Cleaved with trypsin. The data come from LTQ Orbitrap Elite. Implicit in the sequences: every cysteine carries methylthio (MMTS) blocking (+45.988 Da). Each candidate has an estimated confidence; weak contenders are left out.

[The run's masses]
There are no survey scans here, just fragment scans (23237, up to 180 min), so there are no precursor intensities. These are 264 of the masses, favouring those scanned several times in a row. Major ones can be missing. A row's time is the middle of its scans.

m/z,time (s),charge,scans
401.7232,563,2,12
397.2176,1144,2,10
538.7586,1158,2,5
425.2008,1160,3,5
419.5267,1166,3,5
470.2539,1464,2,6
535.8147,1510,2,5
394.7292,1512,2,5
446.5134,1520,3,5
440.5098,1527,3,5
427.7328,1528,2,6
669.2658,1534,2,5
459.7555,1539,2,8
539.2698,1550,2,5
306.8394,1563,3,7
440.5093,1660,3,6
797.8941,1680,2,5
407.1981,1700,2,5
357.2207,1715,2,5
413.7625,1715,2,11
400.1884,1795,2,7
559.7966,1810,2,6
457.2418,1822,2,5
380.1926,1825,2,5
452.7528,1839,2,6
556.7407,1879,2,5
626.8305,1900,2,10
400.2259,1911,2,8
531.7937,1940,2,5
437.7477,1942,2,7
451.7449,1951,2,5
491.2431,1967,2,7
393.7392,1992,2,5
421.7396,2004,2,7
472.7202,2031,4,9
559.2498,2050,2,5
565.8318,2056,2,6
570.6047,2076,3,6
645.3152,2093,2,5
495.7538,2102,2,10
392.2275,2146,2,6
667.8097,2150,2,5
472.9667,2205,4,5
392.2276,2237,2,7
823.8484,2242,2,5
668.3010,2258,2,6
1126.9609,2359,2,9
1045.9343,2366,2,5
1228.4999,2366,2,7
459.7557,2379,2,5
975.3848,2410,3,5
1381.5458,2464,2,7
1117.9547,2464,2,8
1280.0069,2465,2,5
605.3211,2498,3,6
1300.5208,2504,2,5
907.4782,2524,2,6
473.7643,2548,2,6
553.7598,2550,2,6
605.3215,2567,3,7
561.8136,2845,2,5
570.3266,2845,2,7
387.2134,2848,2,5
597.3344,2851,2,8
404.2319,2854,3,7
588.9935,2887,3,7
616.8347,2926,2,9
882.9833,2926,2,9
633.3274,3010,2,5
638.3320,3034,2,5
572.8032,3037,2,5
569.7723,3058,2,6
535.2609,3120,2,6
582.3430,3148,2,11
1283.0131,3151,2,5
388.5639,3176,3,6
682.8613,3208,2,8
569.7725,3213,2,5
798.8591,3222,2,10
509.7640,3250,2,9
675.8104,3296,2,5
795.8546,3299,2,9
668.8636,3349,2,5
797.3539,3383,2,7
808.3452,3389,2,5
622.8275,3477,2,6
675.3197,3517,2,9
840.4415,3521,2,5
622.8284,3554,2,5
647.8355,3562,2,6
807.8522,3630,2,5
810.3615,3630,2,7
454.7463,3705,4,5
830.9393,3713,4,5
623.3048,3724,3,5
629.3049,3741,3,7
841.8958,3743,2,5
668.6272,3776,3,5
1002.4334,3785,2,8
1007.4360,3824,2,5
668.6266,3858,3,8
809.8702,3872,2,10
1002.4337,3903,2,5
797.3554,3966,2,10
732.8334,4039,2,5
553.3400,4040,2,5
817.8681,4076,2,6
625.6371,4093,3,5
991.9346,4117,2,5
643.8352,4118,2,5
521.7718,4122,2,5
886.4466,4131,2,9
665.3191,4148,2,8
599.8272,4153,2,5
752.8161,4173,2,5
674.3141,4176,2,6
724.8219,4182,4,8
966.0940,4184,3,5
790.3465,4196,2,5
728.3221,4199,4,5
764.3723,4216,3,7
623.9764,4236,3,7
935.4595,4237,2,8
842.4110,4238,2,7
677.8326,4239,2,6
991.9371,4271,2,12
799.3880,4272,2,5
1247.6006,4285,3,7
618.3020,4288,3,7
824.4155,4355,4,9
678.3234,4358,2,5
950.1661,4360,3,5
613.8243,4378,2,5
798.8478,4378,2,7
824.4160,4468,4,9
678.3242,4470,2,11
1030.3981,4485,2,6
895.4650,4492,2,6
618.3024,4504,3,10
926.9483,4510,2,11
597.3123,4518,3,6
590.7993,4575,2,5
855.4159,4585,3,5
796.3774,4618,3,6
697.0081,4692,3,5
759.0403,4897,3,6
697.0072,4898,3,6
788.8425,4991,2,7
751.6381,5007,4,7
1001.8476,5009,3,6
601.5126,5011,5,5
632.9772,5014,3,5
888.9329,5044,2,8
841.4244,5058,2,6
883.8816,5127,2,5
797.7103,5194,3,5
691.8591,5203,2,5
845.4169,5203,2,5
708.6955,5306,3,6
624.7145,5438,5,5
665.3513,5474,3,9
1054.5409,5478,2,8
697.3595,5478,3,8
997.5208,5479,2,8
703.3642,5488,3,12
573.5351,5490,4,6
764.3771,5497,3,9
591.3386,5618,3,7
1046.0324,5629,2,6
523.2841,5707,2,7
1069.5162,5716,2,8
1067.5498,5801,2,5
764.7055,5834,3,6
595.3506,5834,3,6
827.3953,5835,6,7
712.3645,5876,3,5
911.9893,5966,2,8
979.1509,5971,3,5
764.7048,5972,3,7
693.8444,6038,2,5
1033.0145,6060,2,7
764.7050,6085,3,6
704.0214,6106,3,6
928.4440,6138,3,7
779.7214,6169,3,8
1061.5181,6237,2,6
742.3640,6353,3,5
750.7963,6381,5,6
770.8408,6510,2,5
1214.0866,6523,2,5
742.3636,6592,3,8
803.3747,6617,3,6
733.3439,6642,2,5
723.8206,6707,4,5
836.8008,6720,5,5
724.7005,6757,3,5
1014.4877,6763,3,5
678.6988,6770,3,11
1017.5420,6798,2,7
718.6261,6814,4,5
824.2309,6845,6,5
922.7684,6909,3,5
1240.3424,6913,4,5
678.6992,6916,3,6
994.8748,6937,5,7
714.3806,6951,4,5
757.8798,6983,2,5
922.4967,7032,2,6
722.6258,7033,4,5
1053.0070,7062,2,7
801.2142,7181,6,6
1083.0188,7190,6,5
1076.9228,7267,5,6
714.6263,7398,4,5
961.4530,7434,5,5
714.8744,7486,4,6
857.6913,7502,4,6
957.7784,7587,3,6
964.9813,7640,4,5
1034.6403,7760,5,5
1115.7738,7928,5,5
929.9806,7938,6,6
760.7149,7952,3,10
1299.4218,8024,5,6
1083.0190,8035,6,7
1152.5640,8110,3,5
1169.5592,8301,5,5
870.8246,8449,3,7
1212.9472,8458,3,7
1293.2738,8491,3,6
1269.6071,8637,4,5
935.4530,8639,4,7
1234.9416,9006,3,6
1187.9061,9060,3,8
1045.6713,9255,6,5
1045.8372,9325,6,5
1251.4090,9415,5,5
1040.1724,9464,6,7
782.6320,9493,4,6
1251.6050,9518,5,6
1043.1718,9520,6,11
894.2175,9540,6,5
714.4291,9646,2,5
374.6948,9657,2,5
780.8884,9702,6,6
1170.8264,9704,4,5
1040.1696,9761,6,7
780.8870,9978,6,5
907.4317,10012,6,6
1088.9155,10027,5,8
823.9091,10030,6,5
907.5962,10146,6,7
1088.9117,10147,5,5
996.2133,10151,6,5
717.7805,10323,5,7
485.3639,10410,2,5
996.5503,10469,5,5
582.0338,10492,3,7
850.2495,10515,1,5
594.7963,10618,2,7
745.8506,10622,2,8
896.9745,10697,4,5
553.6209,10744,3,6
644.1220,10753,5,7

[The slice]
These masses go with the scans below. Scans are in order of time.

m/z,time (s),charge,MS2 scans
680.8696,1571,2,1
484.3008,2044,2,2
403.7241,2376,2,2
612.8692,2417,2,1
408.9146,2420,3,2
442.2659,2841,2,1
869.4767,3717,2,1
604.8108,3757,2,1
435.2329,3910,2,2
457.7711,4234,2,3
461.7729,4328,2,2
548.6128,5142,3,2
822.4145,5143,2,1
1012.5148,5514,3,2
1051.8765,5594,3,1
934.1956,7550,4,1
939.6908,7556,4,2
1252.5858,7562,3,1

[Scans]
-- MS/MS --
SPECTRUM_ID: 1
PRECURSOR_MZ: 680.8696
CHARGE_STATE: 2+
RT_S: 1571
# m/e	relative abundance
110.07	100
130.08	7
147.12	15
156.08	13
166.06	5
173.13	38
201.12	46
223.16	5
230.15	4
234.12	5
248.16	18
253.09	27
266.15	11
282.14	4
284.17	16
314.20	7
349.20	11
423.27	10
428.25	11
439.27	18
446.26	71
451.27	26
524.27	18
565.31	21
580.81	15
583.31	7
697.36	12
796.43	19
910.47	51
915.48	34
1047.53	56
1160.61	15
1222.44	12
Putative peptide: SIIHNVNHPTTK
Estimated probability: 99%
Competing matches: none close
Ions assigned: 248.16 is y2, 349.20 is y3, 446.26 is y4, 583.31 is y5, 697.36 is y6, 796.43 is y7, 910.47 is y8, 1047.53 is y9, 524.27 is y9++, 1160.61 is y10, 580.81 is y10++, 201.12 is b2, 314.20 is b3, 451.27 is b4, 565.31 is b5, 915.48 is b8, 230.15 is y2-H2O, 428.25 is y4-H2O, 173.13 is a2, 423.27 is a4, 110.07 is imm(H)

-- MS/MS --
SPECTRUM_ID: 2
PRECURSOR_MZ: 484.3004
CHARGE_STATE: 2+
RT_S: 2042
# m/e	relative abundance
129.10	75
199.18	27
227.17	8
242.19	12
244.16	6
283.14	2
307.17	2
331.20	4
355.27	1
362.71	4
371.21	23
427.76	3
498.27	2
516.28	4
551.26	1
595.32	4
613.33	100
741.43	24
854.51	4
Putative peptide: IIKHSELK
Estimated probability: 40%
Competing matches: KILESLHK (confidence 5%)
Ions assigned for the leading candidate: 613.33 is y5, 307.17 is y5++, 741.43 is y6, 371.21 is y6++, 854.51 is y7, 427.76 is y7++, 227.17 is b2, 355.27 is b3, 129.10 is y1-H2O, 242.19 is y2-H2O, 595.32 is y5-H2O, 199.18 is a2

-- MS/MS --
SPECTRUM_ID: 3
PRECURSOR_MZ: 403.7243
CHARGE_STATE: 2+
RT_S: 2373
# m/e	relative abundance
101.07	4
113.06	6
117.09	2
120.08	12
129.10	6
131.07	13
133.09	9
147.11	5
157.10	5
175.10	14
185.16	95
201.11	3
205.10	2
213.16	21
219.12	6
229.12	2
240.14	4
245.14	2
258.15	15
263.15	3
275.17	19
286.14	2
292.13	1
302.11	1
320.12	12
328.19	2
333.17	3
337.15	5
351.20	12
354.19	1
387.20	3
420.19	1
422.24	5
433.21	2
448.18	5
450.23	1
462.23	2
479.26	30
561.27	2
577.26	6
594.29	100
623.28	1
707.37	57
Putative peptide: VLDGFQK
Estimated probability: 95%
Competing matches: none close
Ions assigned: 422.24 is y3, 479.26 is y4, 240.14 is y4++, 594.29 is y5, 707.37 is y6, 354.19 is y6++, 213.16 is b2, 328.19 is b3, 258.15 is y2-NH3, 462.23 is y4-NH3, 577.26 is y5-NH3, 185.16 is a2, 205.10 is GF internal, 229.12 is LD internal, 286.14 is LDG internal, 320.12 is DGF internal, 433.21 is LDGF internal, 448.18 is DGFQ internal, 101.07 is imm(Q), 120.08 is imm(F)

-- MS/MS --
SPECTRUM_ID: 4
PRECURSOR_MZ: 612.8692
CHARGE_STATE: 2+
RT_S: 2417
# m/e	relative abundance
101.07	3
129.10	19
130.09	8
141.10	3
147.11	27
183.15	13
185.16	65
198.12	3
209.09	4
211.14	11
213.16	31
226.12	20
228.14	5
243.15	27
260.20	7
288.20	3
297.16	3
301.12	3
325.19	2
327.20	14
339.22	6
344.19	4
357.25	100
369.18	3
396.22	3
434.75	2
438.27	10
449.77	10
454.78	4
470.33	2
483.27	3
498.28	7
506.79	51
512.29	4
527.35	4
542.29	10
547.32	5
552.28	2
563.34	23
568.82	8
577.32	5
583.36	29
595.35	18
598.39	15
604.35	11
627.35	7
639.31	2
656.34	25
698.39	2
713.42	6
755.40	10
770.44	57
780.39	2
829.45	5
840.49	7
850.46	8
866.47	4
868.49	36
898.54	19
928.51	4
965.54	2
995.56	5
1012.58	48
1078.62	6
Putative peptide: VINKGDAGIPIK
Estimated probability: 99%
Competing matches: none close
Ions assigned: 147.11 is y1, 260.20 is y2, 357.25 is y3, 470.33 is y4, 527.35 is y5, 598.39 is y6, 713.42 is y7, 770.44 is y8, 898.54 is y9, 449.77 is y9++, 1012.58 is y10, 506.79 is y10++, 563.34 is y11++, 213.16 is b2, 327.20 is b3, 627.35 is b6, 698.39 is b7, 755.40 is b8, 868.49 is b9, 434.75 is b9++, 965.54 is b10, 483.27 is b10++, 1078.62 is b11, 129.10 is y1-H2O, 130.09 is y1-NH3, 995.56 is y10-NH3, 498.28 is y10-NH3++, 438.27 is b4-NH3, 185.16 is a2, 840.49 is a9, 604.35 is prec-NH3++, 211.14 is IP internal, 243.15 is NK internal

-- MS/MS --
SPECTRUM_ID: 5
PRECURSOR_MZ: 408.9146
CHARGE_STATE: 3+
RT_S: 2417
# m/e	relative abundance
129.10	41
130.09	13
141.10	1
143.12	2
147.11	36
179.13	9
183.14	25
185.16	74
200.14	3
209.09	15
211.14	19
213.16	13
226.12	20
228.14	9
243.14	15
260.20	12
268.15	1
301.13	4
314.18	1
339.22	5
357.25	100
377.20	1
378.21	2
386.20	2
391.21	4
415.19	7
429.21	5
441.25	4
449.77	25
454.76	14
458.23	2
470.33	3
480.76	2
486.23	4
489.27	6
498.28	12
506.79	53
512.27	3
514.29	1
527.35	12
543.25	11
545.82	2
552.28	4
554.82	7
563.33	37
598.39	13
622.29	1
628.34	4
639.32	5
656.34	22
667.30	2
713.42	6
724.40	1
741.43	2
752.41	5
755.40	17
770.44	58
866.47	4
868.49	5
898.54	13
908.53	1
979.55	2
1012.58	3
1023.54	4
Same neutral mass as scan 4, in a different charge state and at about the same time. Recurring here: that scan's y6, y7, y8, y9, y9++, y10, y10++ and y11++.
Putative peptide: VINKGDAGIPIK
Estimated probability: 99%
Competing matches: none close
Ions assigned: 147.11 is y1, 260.20 is y2, 357.25 is y3, 179.13 is y3++, 470.33 is y4, 598.39 is y6, 713.42 is y7, 770.44 is y8, 898.54 is y9, 449.77 is y9++, 1012.58 is y10, 506.79 is y10++, 563.33 is y11++, 213.16 is b2, 314.18 is b6++, 755.40 is b8, 378.21 is b8++, 868.49 is b9, 129.10 is y1-H2O, 130.09 is y1-NH3, 498.28 is y10-NH3++, 554.82 is y11-NH3++, 185.16 is a2, 200.14 is IN-CO internal, 228.14 is IN internal, 243.14 is NK internal, 415.19 is NKGD internal

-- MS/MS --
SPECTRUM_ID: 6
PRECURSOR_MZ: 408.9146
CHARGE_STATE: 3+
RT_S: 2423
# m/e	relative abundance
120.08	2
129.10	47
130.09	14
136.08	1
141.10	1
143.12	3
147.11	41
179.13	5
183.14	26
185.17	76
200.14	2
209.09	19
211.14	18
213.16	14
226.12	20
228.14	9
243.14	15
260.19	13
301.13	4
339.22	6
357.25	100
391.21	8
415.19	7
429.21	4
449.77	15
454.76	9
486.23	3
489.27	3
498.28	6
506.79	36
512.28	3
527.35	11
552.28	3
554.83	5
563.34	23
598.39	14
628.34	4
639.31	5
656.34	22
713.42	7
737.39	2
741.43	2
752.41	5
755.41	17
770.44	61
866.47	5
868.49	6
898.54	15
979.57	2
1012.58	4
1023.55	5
The same precursor as scan 5 and at about the same time. Recurring here: that scan's y6, y7, y8, y9, y9++, y10, y10++ and y11++.
Putative peptide: VINKGDAGIPIK
Estimated probability: 99%
Competing matches: none close
Ions assigned: 147.11 is y1, 260.19 is y2, 357.25 is y3, 179.13 is y3++, 598.39 is y6, 713.42 is y7, 770.44 is y8, 898.54 is y9, 449.77 is y9++, 1012.58 is y10, 506.79 is y10++, 563.34 is y11++, 213.16 is b2, 755.41 is b8, 868.49 is b9, 129.10 is y1-H2O, 130.09 is y1-NH3, 498.28 is y10-NH3++, 554.83 is y11-NH3++, 737.39 is b8-H2O, 185.17 is a2, 200.14 is IN-CO internal, 228.14 is IN internal, 243.14 is NK internal, 415.19 is NKGD internal

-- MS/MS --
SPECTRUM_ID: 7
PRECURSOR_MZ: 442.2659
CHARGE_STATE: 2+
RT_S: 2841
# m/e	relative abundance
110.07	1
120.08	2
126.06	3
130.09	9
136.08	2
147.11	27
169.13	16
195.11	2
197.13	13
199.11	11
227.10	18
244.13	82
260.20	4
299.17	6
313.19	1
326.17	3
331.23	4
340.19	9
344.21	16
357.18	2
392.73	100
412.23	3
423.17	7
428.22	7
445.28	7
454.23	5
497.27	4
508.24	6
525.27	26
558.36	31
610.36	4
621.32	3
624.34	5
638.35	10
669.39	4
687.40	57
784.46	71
Putative peptide: VPELNAIK
Estimated probability: 99%
Competing matches: none close
Ions assigned: 260.20 is y2, 331.23 is y3, 445.28 is y4, 558.36 is y5, 687.40 is y6, 784.46 is y7, 392.73 is y7++, 197.13 is b2, 326.17 is b3, 624.34 is b6, 130.09 is y1-NH3, 669.39 is y6-H2O, 169.13 is a2, 199.11 is PE-CO internal, 227.10 is PE internal, 299.17 is LNA internal, 340.19 is PEL internal, 357.18 is ELN internal, 428.22 is ELNA internal, 454.23 is PELN internal, 525.27 is PELNA internal, 638.35 is PELNAI internal

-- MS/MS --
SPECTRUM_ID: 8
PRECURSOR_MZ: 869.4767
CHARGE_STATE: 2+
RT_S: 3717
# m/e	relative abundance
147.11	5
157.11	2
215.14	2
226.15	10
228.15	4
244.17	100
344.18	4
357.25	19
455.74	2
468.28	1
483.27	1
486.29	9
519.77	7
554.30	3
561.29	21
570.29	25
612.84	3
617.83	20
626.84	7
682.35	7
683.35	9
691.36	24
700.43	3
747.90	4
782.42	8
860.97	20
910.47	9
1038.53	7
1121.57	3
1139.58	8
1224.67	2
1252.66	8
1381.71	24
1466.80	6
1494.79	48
Putative peptide: RAPSAAEVQQTIELPK
Estimated probability: 99%
Competing matches: none close
Ions assigned: 147.11 is y1, 244.17 is y2, 357.25 is y3, 486.29 is y4, 700.43 is y6, 228.15 is b2, 483.27 is b5, 554.30 is b6, 683.35 is b7, 782.42 is b8, 910.47 is b9, 455.74 is b9++, 1038.53 is b10, 519.77 is b10++, 1139.58 is b11, 570.29 is b11++, 1252.66 is b12, 626.84 is b12++, 1381.71 is b13, 691.36 is b13++, 1494.79 is b14, 747.90 is b14++, 226.15 is y2-H2O, 468.28 is y4-H2O, 1121.57 is b11-H2O, 561.29 is b11-H2O++, 617.83 is b12-H2O++, 682.35 is b13-H2O++, 1224.67 is a12, 1466.80 is a14, 860.97 is prec-NH3++, 215.14 is TI internal, 344.18 is TIE internal

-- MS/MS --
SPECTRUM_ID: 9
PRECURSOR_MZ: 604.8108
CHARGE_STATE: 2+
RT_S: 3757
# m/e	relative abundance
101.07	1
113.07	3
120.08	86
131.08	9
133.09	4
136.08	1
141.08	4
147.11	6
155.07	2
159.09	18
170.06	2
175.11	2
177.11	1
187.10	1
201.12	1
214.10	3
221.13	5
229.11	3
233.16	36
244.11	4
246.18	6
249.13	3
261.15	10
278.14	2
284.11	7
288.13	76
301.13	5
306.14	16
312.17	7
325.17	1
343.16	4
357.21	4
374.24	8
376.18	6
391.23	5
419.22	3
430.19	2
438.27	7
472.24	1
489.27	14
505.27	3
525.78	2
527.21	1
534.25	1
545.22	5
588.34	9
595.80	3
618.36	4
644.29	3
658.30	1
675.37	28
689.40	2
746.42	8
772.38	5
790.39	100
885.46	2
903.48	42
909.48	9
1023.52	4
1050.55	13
Putative peptide: GTFIDSVDQVK
Estimated probability: 99%
Competing matches: none close
Ions assigned: 147.11 is y1, 246.18 is y2, 374.24 is y3, 489.27 is y4, 588.34 is y5, 675.37 is y6, 790.39 is y7, 903.48 is y8, 1050.55 is y9, 525.78 is y9++, 306.14 is b3, 534.25 is b5, 357.21 is y3-NH3, 472.24 is y4-NH3, 772.38 is y7-H2O, 885.46 is y8-H2O, 288.13 is b3-H2O, 131.08 is a2, 595.80 is prec-H2O++, 249.13 is TF internal, 376.18 is FID internal, 120.08 is imm(F)

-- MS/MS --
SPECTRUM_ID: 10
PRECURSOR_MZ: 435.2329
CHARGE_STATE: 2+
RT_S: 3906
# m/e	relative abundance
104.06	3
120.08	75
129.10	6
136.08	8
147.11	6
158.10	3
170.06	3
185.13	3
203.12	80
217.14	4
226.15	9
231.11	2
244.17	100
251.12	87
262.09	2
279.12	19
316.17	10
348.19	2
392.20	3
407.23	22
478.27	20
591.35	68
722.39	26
Putative peptide: FMLAYPK
Estimated probability: 99%
Competing matches: none close
Ions assigned: 147.11 is y1, 244.17 is y2, 407.23 is y3, 478.27 is y4, 591.35 is y5, 722.39 is y6, 279.12 is b2, 392.20 is b3, 129.10 is y1-H2O, 226.15 is y2-H2O, 251.12 is a2, 185.13 is LA internal, 316.17 is MLA internal, 348.19 is LAY internal, 120.08 is imm(F), 136.08 is imm(Y)

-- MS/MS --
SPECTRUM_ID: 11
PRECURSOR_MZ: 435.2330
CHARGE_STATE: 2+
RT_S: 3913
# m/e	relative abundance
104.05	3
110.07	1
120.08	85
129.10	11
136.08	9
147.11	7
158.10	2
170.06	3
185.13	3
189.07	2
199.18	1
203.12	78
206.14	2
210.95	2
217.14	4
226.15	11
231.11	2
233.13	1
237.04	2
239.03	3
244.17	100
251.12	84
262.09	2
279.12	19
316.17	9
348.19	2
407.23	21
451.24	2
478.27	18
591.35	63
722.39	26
Same precursor as scan 10 and at about the same time. The peaks in common include that scan's b2, y1, y2, y3, y4, y5 and y6.
Putative peptide: FMLAYPK
Estimated probability: 99%
Competing matches: none close
Ions assigned: 147.11 is y1, 244.17 is y2, 407.23 is y3, 478.27 is y4, 591.35 is y5, 722.39 is y6, 279.12 is b2, 129.10 is y1-H2O, 226.15 is y2-H2O, 251.12 is a2, 185.13 is LA internal, 316.17 is MLA internal, 348.19 is LAY internal, 104.05 is imm(M), 120.08 is imm(F), 136.08 is imm(Y)

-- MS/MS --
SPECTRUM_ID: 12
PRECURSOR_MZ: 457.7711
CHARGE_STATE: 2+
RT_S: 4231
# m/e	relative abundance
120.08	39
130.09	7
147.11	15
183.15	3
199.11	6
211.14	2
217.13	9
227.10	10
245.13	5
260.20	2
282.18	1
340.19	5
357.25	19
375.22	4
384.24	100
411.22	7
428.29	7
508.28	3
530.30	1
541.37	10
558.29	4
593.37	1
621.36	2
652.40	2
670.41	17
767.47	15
Putative peptide: FPELAPIK
Estimated probability: 99%
Competing matches: none close
Ions assigned: 147.11 is y1, 260.20 is y2, 357.25 is y3, 428.29 is y4, 541.37 is y5, 670.41 is y6, 767.47 is y7, 384.24 is y7++, 245.13 is b2, 558.29 is b5, 130.09 is y1-NH3, 652.40 is y6-H2O, 217.13 is a2, 530.30 is a5, 183.15 is PI-CO internal, 199.11 is PE-CO internal, 211.14 is PI internal, 227.10 is PE internal, 282.18 is LAP internal, 340.19 is PEL internal, 411.22 is PELA internal, 508.28 is PELAP internal, 621.36 is PELAPI internal, 120.08 is imm(F)

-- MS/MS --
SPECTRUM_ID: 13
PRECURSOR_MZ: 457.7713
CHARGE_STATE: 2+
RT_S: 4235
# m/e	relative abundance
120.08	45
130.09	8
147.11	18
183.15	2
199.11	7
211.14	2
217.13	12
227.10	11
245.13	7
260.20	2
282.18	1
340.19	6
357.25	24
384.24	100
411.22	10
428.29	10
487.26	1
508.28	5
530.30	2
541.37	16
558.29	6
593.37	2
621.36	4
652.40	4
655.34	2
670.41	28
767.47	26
The same precursor as scan 12 and at about the same time. Recurring here: that scan's y1, y2, y3, y4, y5, y6, y7 and y7++.
Putative peptide: FPELAPIK
Estimated probability: 99%
Competing matches: none close
Ions assigned: 147.11 is y1, 260.20 is y2, 357.25 is y3, 428.29 is y4, 541.37 is y5, 670.41 is y6, 767.47 is y7, 384.24 is y7++, 245.13 is b2, 487.26 is b4, 558.29 is b5, 655.34 is b6, 130.09 is y1-NH3, 652.40 is y6-H2O, 217.13 is a2, 530.30 is a5, 183.15 is PI-CO internal, 199.11 is PE-CO internal, 211.14 is PI internal, 227.10 is PE internal, 282.18 is LAP internal, 340.19 is PEL internal, 411.22 is PELA internal, 508.28 is PELAP internal, 621.36 is PELAPI internal, 120.08 is imm(F)

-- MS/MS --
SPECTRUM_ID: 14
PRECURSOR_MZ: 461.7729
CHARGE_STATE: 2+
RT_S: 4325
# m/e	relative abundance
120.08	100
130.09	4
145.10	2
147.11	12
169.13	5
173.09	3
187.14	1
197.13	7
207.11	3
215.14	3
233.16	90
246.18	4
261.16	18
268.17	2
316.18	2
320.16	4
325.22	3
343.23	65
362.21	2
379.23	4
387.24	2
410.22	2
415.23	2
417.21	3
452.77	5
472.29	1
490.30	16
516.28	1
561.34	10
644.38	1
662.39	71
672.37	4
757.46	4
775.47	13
Putative peptide: FLTAFPVK
Estimated probability: 99%
Competing matches: none close
Ions assigned: 147.11 is y1, 246.18 is y2, 343.23 is y3, 490.30 is y4, 561.34 is y5, 662.39 is y6, 775.47 is y7, 261.16 is b2, 362.21 is b3, 130.09 is y1-NH3, 325.22 is y3-H2O, 472.29 is y4-H2O, 644.38 is y6-H2O, 757.46 is y7-H2O, 379.23 is y7-H2O++, 415.23 is b4-H2O, 233.16 is a2, 452.77 is prec-H2O++, 145.10 is TA-CO internal, 169.13 is PV-CO internal, 173.09 is TA internal, 187.14 is LT-CO internal, 197.13 is PV internal, 215.14 is LT internal, 320.16 is TAF internal, 417.21 is TAFP internal, 120.08 is imm(F)

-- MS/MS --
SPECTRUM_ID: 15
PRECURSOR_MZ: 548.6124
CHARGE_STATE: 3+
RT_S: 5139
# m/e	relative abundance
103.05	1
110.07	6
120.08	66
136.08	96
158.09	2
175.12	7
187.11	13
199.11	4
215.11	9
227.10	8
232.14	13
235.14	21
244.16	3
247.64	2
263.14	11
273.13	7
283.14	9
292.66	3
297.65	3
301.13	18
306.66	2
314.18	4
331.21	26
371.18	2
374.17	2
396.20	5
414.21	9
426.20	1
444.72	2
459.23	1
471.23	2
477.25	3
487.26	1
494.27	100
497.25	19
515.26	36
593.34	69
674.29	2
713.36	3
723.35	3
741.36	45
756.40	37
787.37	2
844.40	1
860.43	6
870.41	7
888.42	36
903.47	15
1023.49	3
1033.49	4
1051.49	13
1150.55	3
Putative peptide: HYLTPEFYVYVGR
Estimated probability: 99%
Competing matches: none close
Ions assigned: 175.12 is y1, 232.14 is y2, 331.21 is y3, 494.27 is y4, 247.64 is y4++, 593.34 is y5, 756.40 is y6, 903.47 is y7, 301.13 is b2, 414.21 is b3, 515.26 is b4, 306.66 is b5++, 741.36 is b6, 371.18 is b6++, 888.42 is b7, 444.72 is b7++, 1051.49 is b8, 1150.55 is b9, 158.09 is y1-NH3, 314.18 is y3-NH3, 477.25 is y4-NH3, 396.20 is b3-H2O, 497.25 is b4-H2O, 297.65 is b5-H2O++, 723.35 is b6-H2O, 870.41 is b7-H2O, 273.13 is a2, 487.26 is a4, 713.36 is a6, 860.43 is a7, 1023.49 is a8, 199.11 is TP internal, 227.10 is PE internal, 235.14 is YV-CO internal, 263.14 is YV internal, 374.17 is PEF internal, 426.20 is YVY internal, 110.07 is imm(H), 120.08 is imm(F), 136.08 is imm(Y)

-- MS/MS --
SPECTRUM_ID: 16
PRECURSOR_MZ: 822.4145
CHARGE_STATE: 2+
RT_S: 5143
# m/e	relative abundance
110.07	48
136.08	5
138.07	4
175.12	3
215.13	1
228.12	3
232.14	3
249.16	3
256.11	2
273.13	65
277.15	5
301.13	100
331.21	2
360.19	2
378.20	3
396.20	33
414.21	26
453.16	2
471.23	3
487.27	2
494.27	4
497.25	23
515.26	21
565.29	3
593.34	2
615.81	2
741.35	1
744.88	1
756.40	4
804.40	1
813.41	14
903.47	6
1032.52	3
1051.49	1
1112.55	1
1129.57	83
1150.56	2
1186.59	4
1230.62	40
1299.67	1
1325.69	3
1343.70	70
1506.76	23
The same neutral mass as scan 15, at another charge and at about the same time. Recurring here: scan 15's b9, y1, y2, y3, y4, y5, y6 and y7.
Putative peptide: HYLTPEFYVYVGR
Estimated probability: 99%
Competing matches: none close
Ions assigned: 175.12 is y1, 232.14 is y2, 331.21 is y3, 494.27 is y4, 593.34 is y5, 756.40 is y6, 903.47 is y7, 1032.52 is y8, 1129.57 is y9, 565.29 is y9++, 1230.62 is y10, 615.81 is y10++, 1343.70 is y11, 1506.76 is y12, 301.13 is b2, 414.21 is b3, 515.26 is b4, 741.35 is b6, 1051.49 is b8, 1150.56 is b9, 1112.55 is y9-NH3, 1325.69 is y11-H2O, 744.88 is y12-H2O++, 396.20 is b3-H2O, 497.25 is b4-H2O, 273.13 is a2, 487.27 is a4, 813.41 is prec-H2O++, 249.16 is YL-CO internal, 277.15 is YL internal, 360.19 is YLT-H2O internal, 378.20 is YLT internal, 110.07 is imm(H), 136.08 is imm(Y)

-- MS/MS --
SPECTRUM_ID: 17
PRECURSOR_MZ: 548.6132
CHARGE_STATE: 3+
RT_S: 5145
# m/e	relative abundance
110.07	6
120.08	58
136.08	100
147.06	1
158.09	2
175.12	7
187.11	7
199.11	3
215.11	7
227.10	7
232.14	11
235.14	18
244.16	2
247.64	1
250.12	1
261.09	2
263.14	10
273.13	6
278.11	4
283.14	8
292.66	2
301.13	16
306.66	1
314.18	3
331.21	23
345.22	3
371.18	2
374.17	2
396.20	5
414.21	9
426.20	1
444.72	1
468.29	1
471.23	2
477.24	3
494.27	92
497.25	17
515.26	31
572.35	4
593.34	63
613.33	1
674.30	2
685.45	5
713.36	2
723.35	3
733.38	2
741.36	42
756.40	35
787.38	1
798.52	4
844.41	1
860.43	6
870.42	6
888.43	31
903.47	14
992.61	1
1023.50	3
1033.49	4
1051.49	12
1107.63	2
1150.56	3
Same precursor as scan 15 and at about the same time. Recurring here: that scan's y1, y2, y3, y4, y4++, y5, y6 and y7.
Putative peptide: HYLTPEFYVYVGR
Estimated probability: 99%
Competing matches: none close
Ions assigned: 175.12 is y1, 232.14 is y2, 331.21 is y3, 494.27 is y4, 247.64 is y4++, 593.34 is y5, 756.40 is y6, 903.47 is y7, 301.13 is b2, 414.21 is b3, 515.26 is b4, 306.66 is b5++, 741.36 is b6, 371.18 is b6++, 888.43 is b7, 444.72 is b7++, 1051.49 is b8, 1150.56 is b9, 158.09 is y1-NH3, 215.11 is y2-NH3, 314.18 is y3-NH3, 396.20 is b3-H2O, 497.25 is b4-H2O, 723.35 is b6-H2O, 870.42 is b7-H2O, 1033.49 is b8-H2O, 273.13 is a2, 713.36 is a6, 860.43 is a7, 1023.50 is a8, 227.10 is PE internal, 235.14 is YV-CO internal, 263.14 is YV internal, 374.17 is PEF internal, 426.20 is YVY internal, 110.07 is imm(H), 120.08 is imm(F), 136.08 is imm(Y)

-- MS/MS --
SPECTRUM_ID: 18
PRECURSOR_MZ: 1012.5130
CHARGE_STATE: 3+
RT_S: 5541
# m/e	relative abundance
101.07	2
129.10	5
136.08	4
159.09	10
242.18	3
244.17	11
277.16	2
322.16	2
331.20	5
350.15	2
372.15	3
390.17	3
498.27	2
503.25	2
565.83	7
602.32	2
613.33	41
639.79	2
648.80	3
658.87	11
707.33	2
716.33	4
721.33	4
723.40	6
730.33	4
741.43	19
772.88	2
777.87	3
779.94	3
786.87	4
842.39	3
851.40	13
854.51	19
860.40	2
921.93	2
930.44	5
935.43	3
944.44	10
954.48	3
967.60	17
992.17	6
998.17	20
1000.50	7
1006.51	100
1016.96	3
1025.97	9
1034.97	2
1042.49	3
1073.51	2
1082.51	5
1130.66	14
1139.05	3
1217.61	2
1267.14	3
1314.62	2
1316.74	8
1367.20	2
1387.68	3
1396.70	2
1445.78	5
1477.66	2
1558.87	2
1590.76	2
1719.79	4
Putative peptide: not identified

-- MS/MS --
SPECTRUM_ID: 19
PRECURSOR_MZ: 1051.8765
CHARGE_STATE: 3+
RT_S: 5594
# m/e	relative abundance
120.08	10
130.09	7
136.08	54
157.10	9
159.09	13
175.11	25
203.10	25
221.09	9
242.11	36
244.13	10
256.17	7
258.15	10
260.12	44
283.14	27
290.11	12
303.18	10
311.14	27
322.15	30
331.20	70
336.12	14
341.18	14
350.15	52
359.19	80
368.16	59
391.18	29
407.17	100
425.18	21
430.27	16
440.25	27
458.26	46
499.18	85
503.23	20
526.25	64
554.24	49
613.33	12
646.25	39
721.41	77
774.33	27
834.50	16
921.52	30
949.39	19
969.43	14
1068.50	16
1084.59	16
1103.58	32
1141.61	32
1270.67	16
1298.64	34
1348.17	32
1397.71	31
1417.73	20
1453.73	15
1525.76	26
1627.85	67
Putative peptide: TTGVVVDSGDGVTHTVPIFEGYSLPHAIQR isolated at M+1
Estimated probability: 90%
Competing matches: none close
Ions assigned: 303.18 is y2, 721.41 is y6, 834.50 is y7, 921.52 is y8, 1084.59 is y9, 1141.61 is y10, 1270.67 is y11, 1417.73 is y12, 1627.85 is y14, 1298.64 is y24++, 1348.17 is y25++, 1397.71 is y26++, 203.10 is b2, 260.12 is b3, 359.19 is b4, 458.26 is b5, 1525.76 is b16, 242.11 is b3-H2O, 341.18 is b4-H2O, 440.25 is b5-H2O, 331.20 is a4, 430.27 is a5, 157.10 is GV internal, 221.09 is GY internal, 256.17 is GVV internal, 258.15 is TGV internal, 120.08 is imm(F), 136.08 is imm(Y)

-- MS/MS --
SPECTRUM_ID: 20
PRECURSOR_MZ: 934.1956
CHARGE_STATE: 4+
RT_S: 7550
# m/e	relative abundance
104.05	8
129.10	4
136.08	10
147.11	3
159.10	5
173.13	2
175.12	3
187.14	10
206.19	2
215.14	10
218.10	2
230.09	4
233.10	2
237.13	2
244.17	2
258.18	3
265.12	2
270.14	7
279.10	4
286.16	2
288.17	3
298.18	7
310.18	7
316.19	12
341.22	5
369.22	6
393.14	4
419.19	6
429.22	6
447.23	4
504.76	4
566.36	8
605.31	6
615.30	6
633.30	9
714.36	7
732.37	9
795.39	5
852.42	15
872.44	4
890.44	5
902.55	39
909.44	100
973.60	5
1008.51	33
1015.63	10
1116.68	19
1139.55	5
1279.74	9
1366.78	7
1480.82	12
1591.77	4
Putative peptide: TLTMWVGTPEGGILHFPTYTYEN[+0.9840]MVGGGNANLYK isolated at M+1
Estimated probability: 20%
Competing matches: TLTMWVGTPEGGILHFPTYTYENMVGGGN[+0.9840]ANLYK isolated at M+1 (confidence 20%); TLTMWVGTPEGGILHFPTYTYENMVGGGNAN[+0.9840]LYK isolated at M+1 (confidence 15%)
Ions assigned for the leading candidate: 147.11 is y1, 310.18 is y2, 215.14 is b2, 316.19 is b3, 447.23 is b4, 633.30 is b5, 732.37 is b6, 890.44 is b8, 129.10 is y1-H2O, 298.18 is b3-H2O, 429.22 is b4-H2O, 615.30 is b5-H2O, 714.36 is b6-H2O, 872.44 is b8-H2O, 187.14 is a2, 605.31 is a5, 341.22 is GGIL internal, 104.05 is imm(M), 136.08 is imm(Y)

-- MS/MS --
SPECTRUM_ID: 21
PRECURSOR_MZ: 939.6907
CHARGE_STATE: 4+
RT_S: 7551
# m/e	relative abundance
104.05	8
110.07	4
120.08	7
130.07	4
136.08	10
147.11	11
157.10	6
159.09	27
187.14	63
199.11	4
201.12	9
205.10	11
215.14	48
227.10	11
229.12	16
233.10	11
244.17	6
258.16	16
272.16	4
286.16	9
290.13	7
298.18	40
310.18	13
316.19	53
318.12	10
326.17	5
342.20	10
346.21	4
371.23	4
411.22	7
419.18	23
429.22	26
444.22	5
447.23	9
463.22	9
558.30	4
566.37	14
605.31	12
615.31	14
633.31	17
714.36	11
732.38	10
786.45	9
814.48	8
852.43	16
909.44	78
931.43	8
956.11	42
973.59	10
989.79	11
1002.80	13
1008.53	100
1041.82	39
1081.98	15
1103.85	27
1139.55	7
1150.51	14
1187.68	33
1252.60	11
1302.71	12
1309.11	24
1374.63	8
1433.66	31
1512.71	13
Putative peptide: TLTMWVGTPEGGILHFPTYTYENMVGGGNANLYK and an aluminium ion in place of three protons (+23.958 Da), position not fixed by the fragments
Estimated probability: 40%
Competing matches: none close
Ions assigned: 147.11 is y1, 310.18 is y2, 1081.98 is y19++, 1150.51 is y20++, 1433.66 is y26++, 956.11 is y26+++, 989.79 is y27+++, 1512.71 is y28++, 1041.82 is y29+++, 1103.85 is y30+++, 215.14 is b2, 316.19 is b3, 447.23 is b4, 633.31 is b5, 732.38 is b6, 298.18 is b3-H2O, 429.22 is b4-H2O, 714.36 is b6-H2O, 187.14 is a2, 605.31 is a5, 1252.60 is prec+++, 157.10 is VG internal, 199.11 is TP internal, 227.10 is PE internal, 233.10 is TM internal, 258.16 is WV-CO internal, 286.16 is WV internal, 444.22 is WVGT internal, 463.22 is PTYT internal, 104.05 is imm(M), 110.07 is imm(H), 120.08 is imm(F), 136.08 is imm(Y), 159.09 is imm(W)

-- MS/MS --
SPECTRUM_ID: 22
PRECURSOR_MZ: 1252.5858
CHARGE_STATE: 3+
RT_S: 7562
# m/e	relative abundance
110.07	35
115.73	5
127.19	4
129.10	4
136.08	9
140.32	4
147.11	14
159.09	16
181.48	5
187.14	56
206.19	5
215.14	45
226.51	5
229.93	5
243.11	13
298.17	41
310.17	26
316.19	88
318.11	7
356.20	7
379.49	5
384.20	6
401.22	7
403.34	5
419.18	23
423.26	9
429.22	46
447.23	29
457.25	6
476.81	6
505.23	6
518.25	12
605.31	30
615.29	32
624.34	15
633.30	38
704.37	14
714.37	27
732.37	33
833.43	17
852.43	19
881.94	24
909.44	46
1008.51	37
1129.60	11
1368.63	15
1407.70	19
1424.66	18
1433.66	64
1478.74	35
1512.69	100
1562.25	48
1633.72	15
Putative peptide: TLTMWVGTPEGGILHFPTYTYENMVGGGNANLYK plus an aluminium ion in place of three protons (+23.958 Da), site not determined
Estimated probability: 40%
Competing matches: none close
Ions assigned: 147.11 is y1, 310.17 is y2, 423.26 is y3, 1433.66 is y26++, 1512.69 is y28++, 1562.25 is y29++, 215.14 is b2, 316.19 is b3, 447.23 is b4, 633.30 is b5, 732.37 is b6, 129.10 is y1-H2O, 1424.66 is y26-H2O++, 298.17 is b3-H2O, 429.22 is b4-H2O, 615.29 is b5-H2O, 714.37 is b6-H2O, 187.14 is a2, 605.31 is a5, 704.37 is a6, 419.18 is TMW internal, 518.25 is TMWV internal, 110.07 is imm(H), 136.08 is imm(Y), 159.09 is imm(W)

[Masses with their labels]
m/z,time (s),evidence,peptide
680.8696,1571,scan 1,SIIHNVNHPTTK
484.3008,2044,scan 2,IIKHSELK (only a guess)
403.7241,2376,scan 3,VLDGFQK
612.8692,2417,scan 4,VINKGDAGIPIK
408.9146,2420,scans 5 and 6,VINKGDAGIPIK
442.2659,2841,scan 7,VPELNAIK
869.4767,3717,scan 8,RAPSAAEVQQTIELPK
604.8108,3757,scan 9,GTFIDSVDQVK
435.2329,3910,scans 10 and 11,FMLAYPK
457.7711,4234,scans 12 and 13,FPELAPIK
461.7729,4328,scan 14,FLTAFPVK
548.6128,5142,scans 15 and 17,HYLTPEFYVYVGR
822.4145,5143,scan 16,HYLTPEFYVYVGR
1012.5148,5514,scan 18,unknown
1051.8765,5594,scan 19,TTGVVVDSGDGVTHTVPIFEGYSLPHAIQR isolated at M+1
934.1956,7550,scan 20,TLTMWVGTPEGGILHFPTYTYEN[+0.9840]MVGGGNANLYK isolated at M+1 (only a guess)
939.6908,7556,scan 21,TLTMWVGTPEGGILHFPTYTYENMVGGGNANLYK with an aluminium ion in place of three protons (+23.958 Da); the site is not settled (only a guess)
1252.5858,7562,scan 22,"TLTMWVGTPEGGILHFPTYTYENMVGGGNANLYK, carrying an aluminium ion in place of three protons (+23.958 Da) at an undetermined site (only a guess)"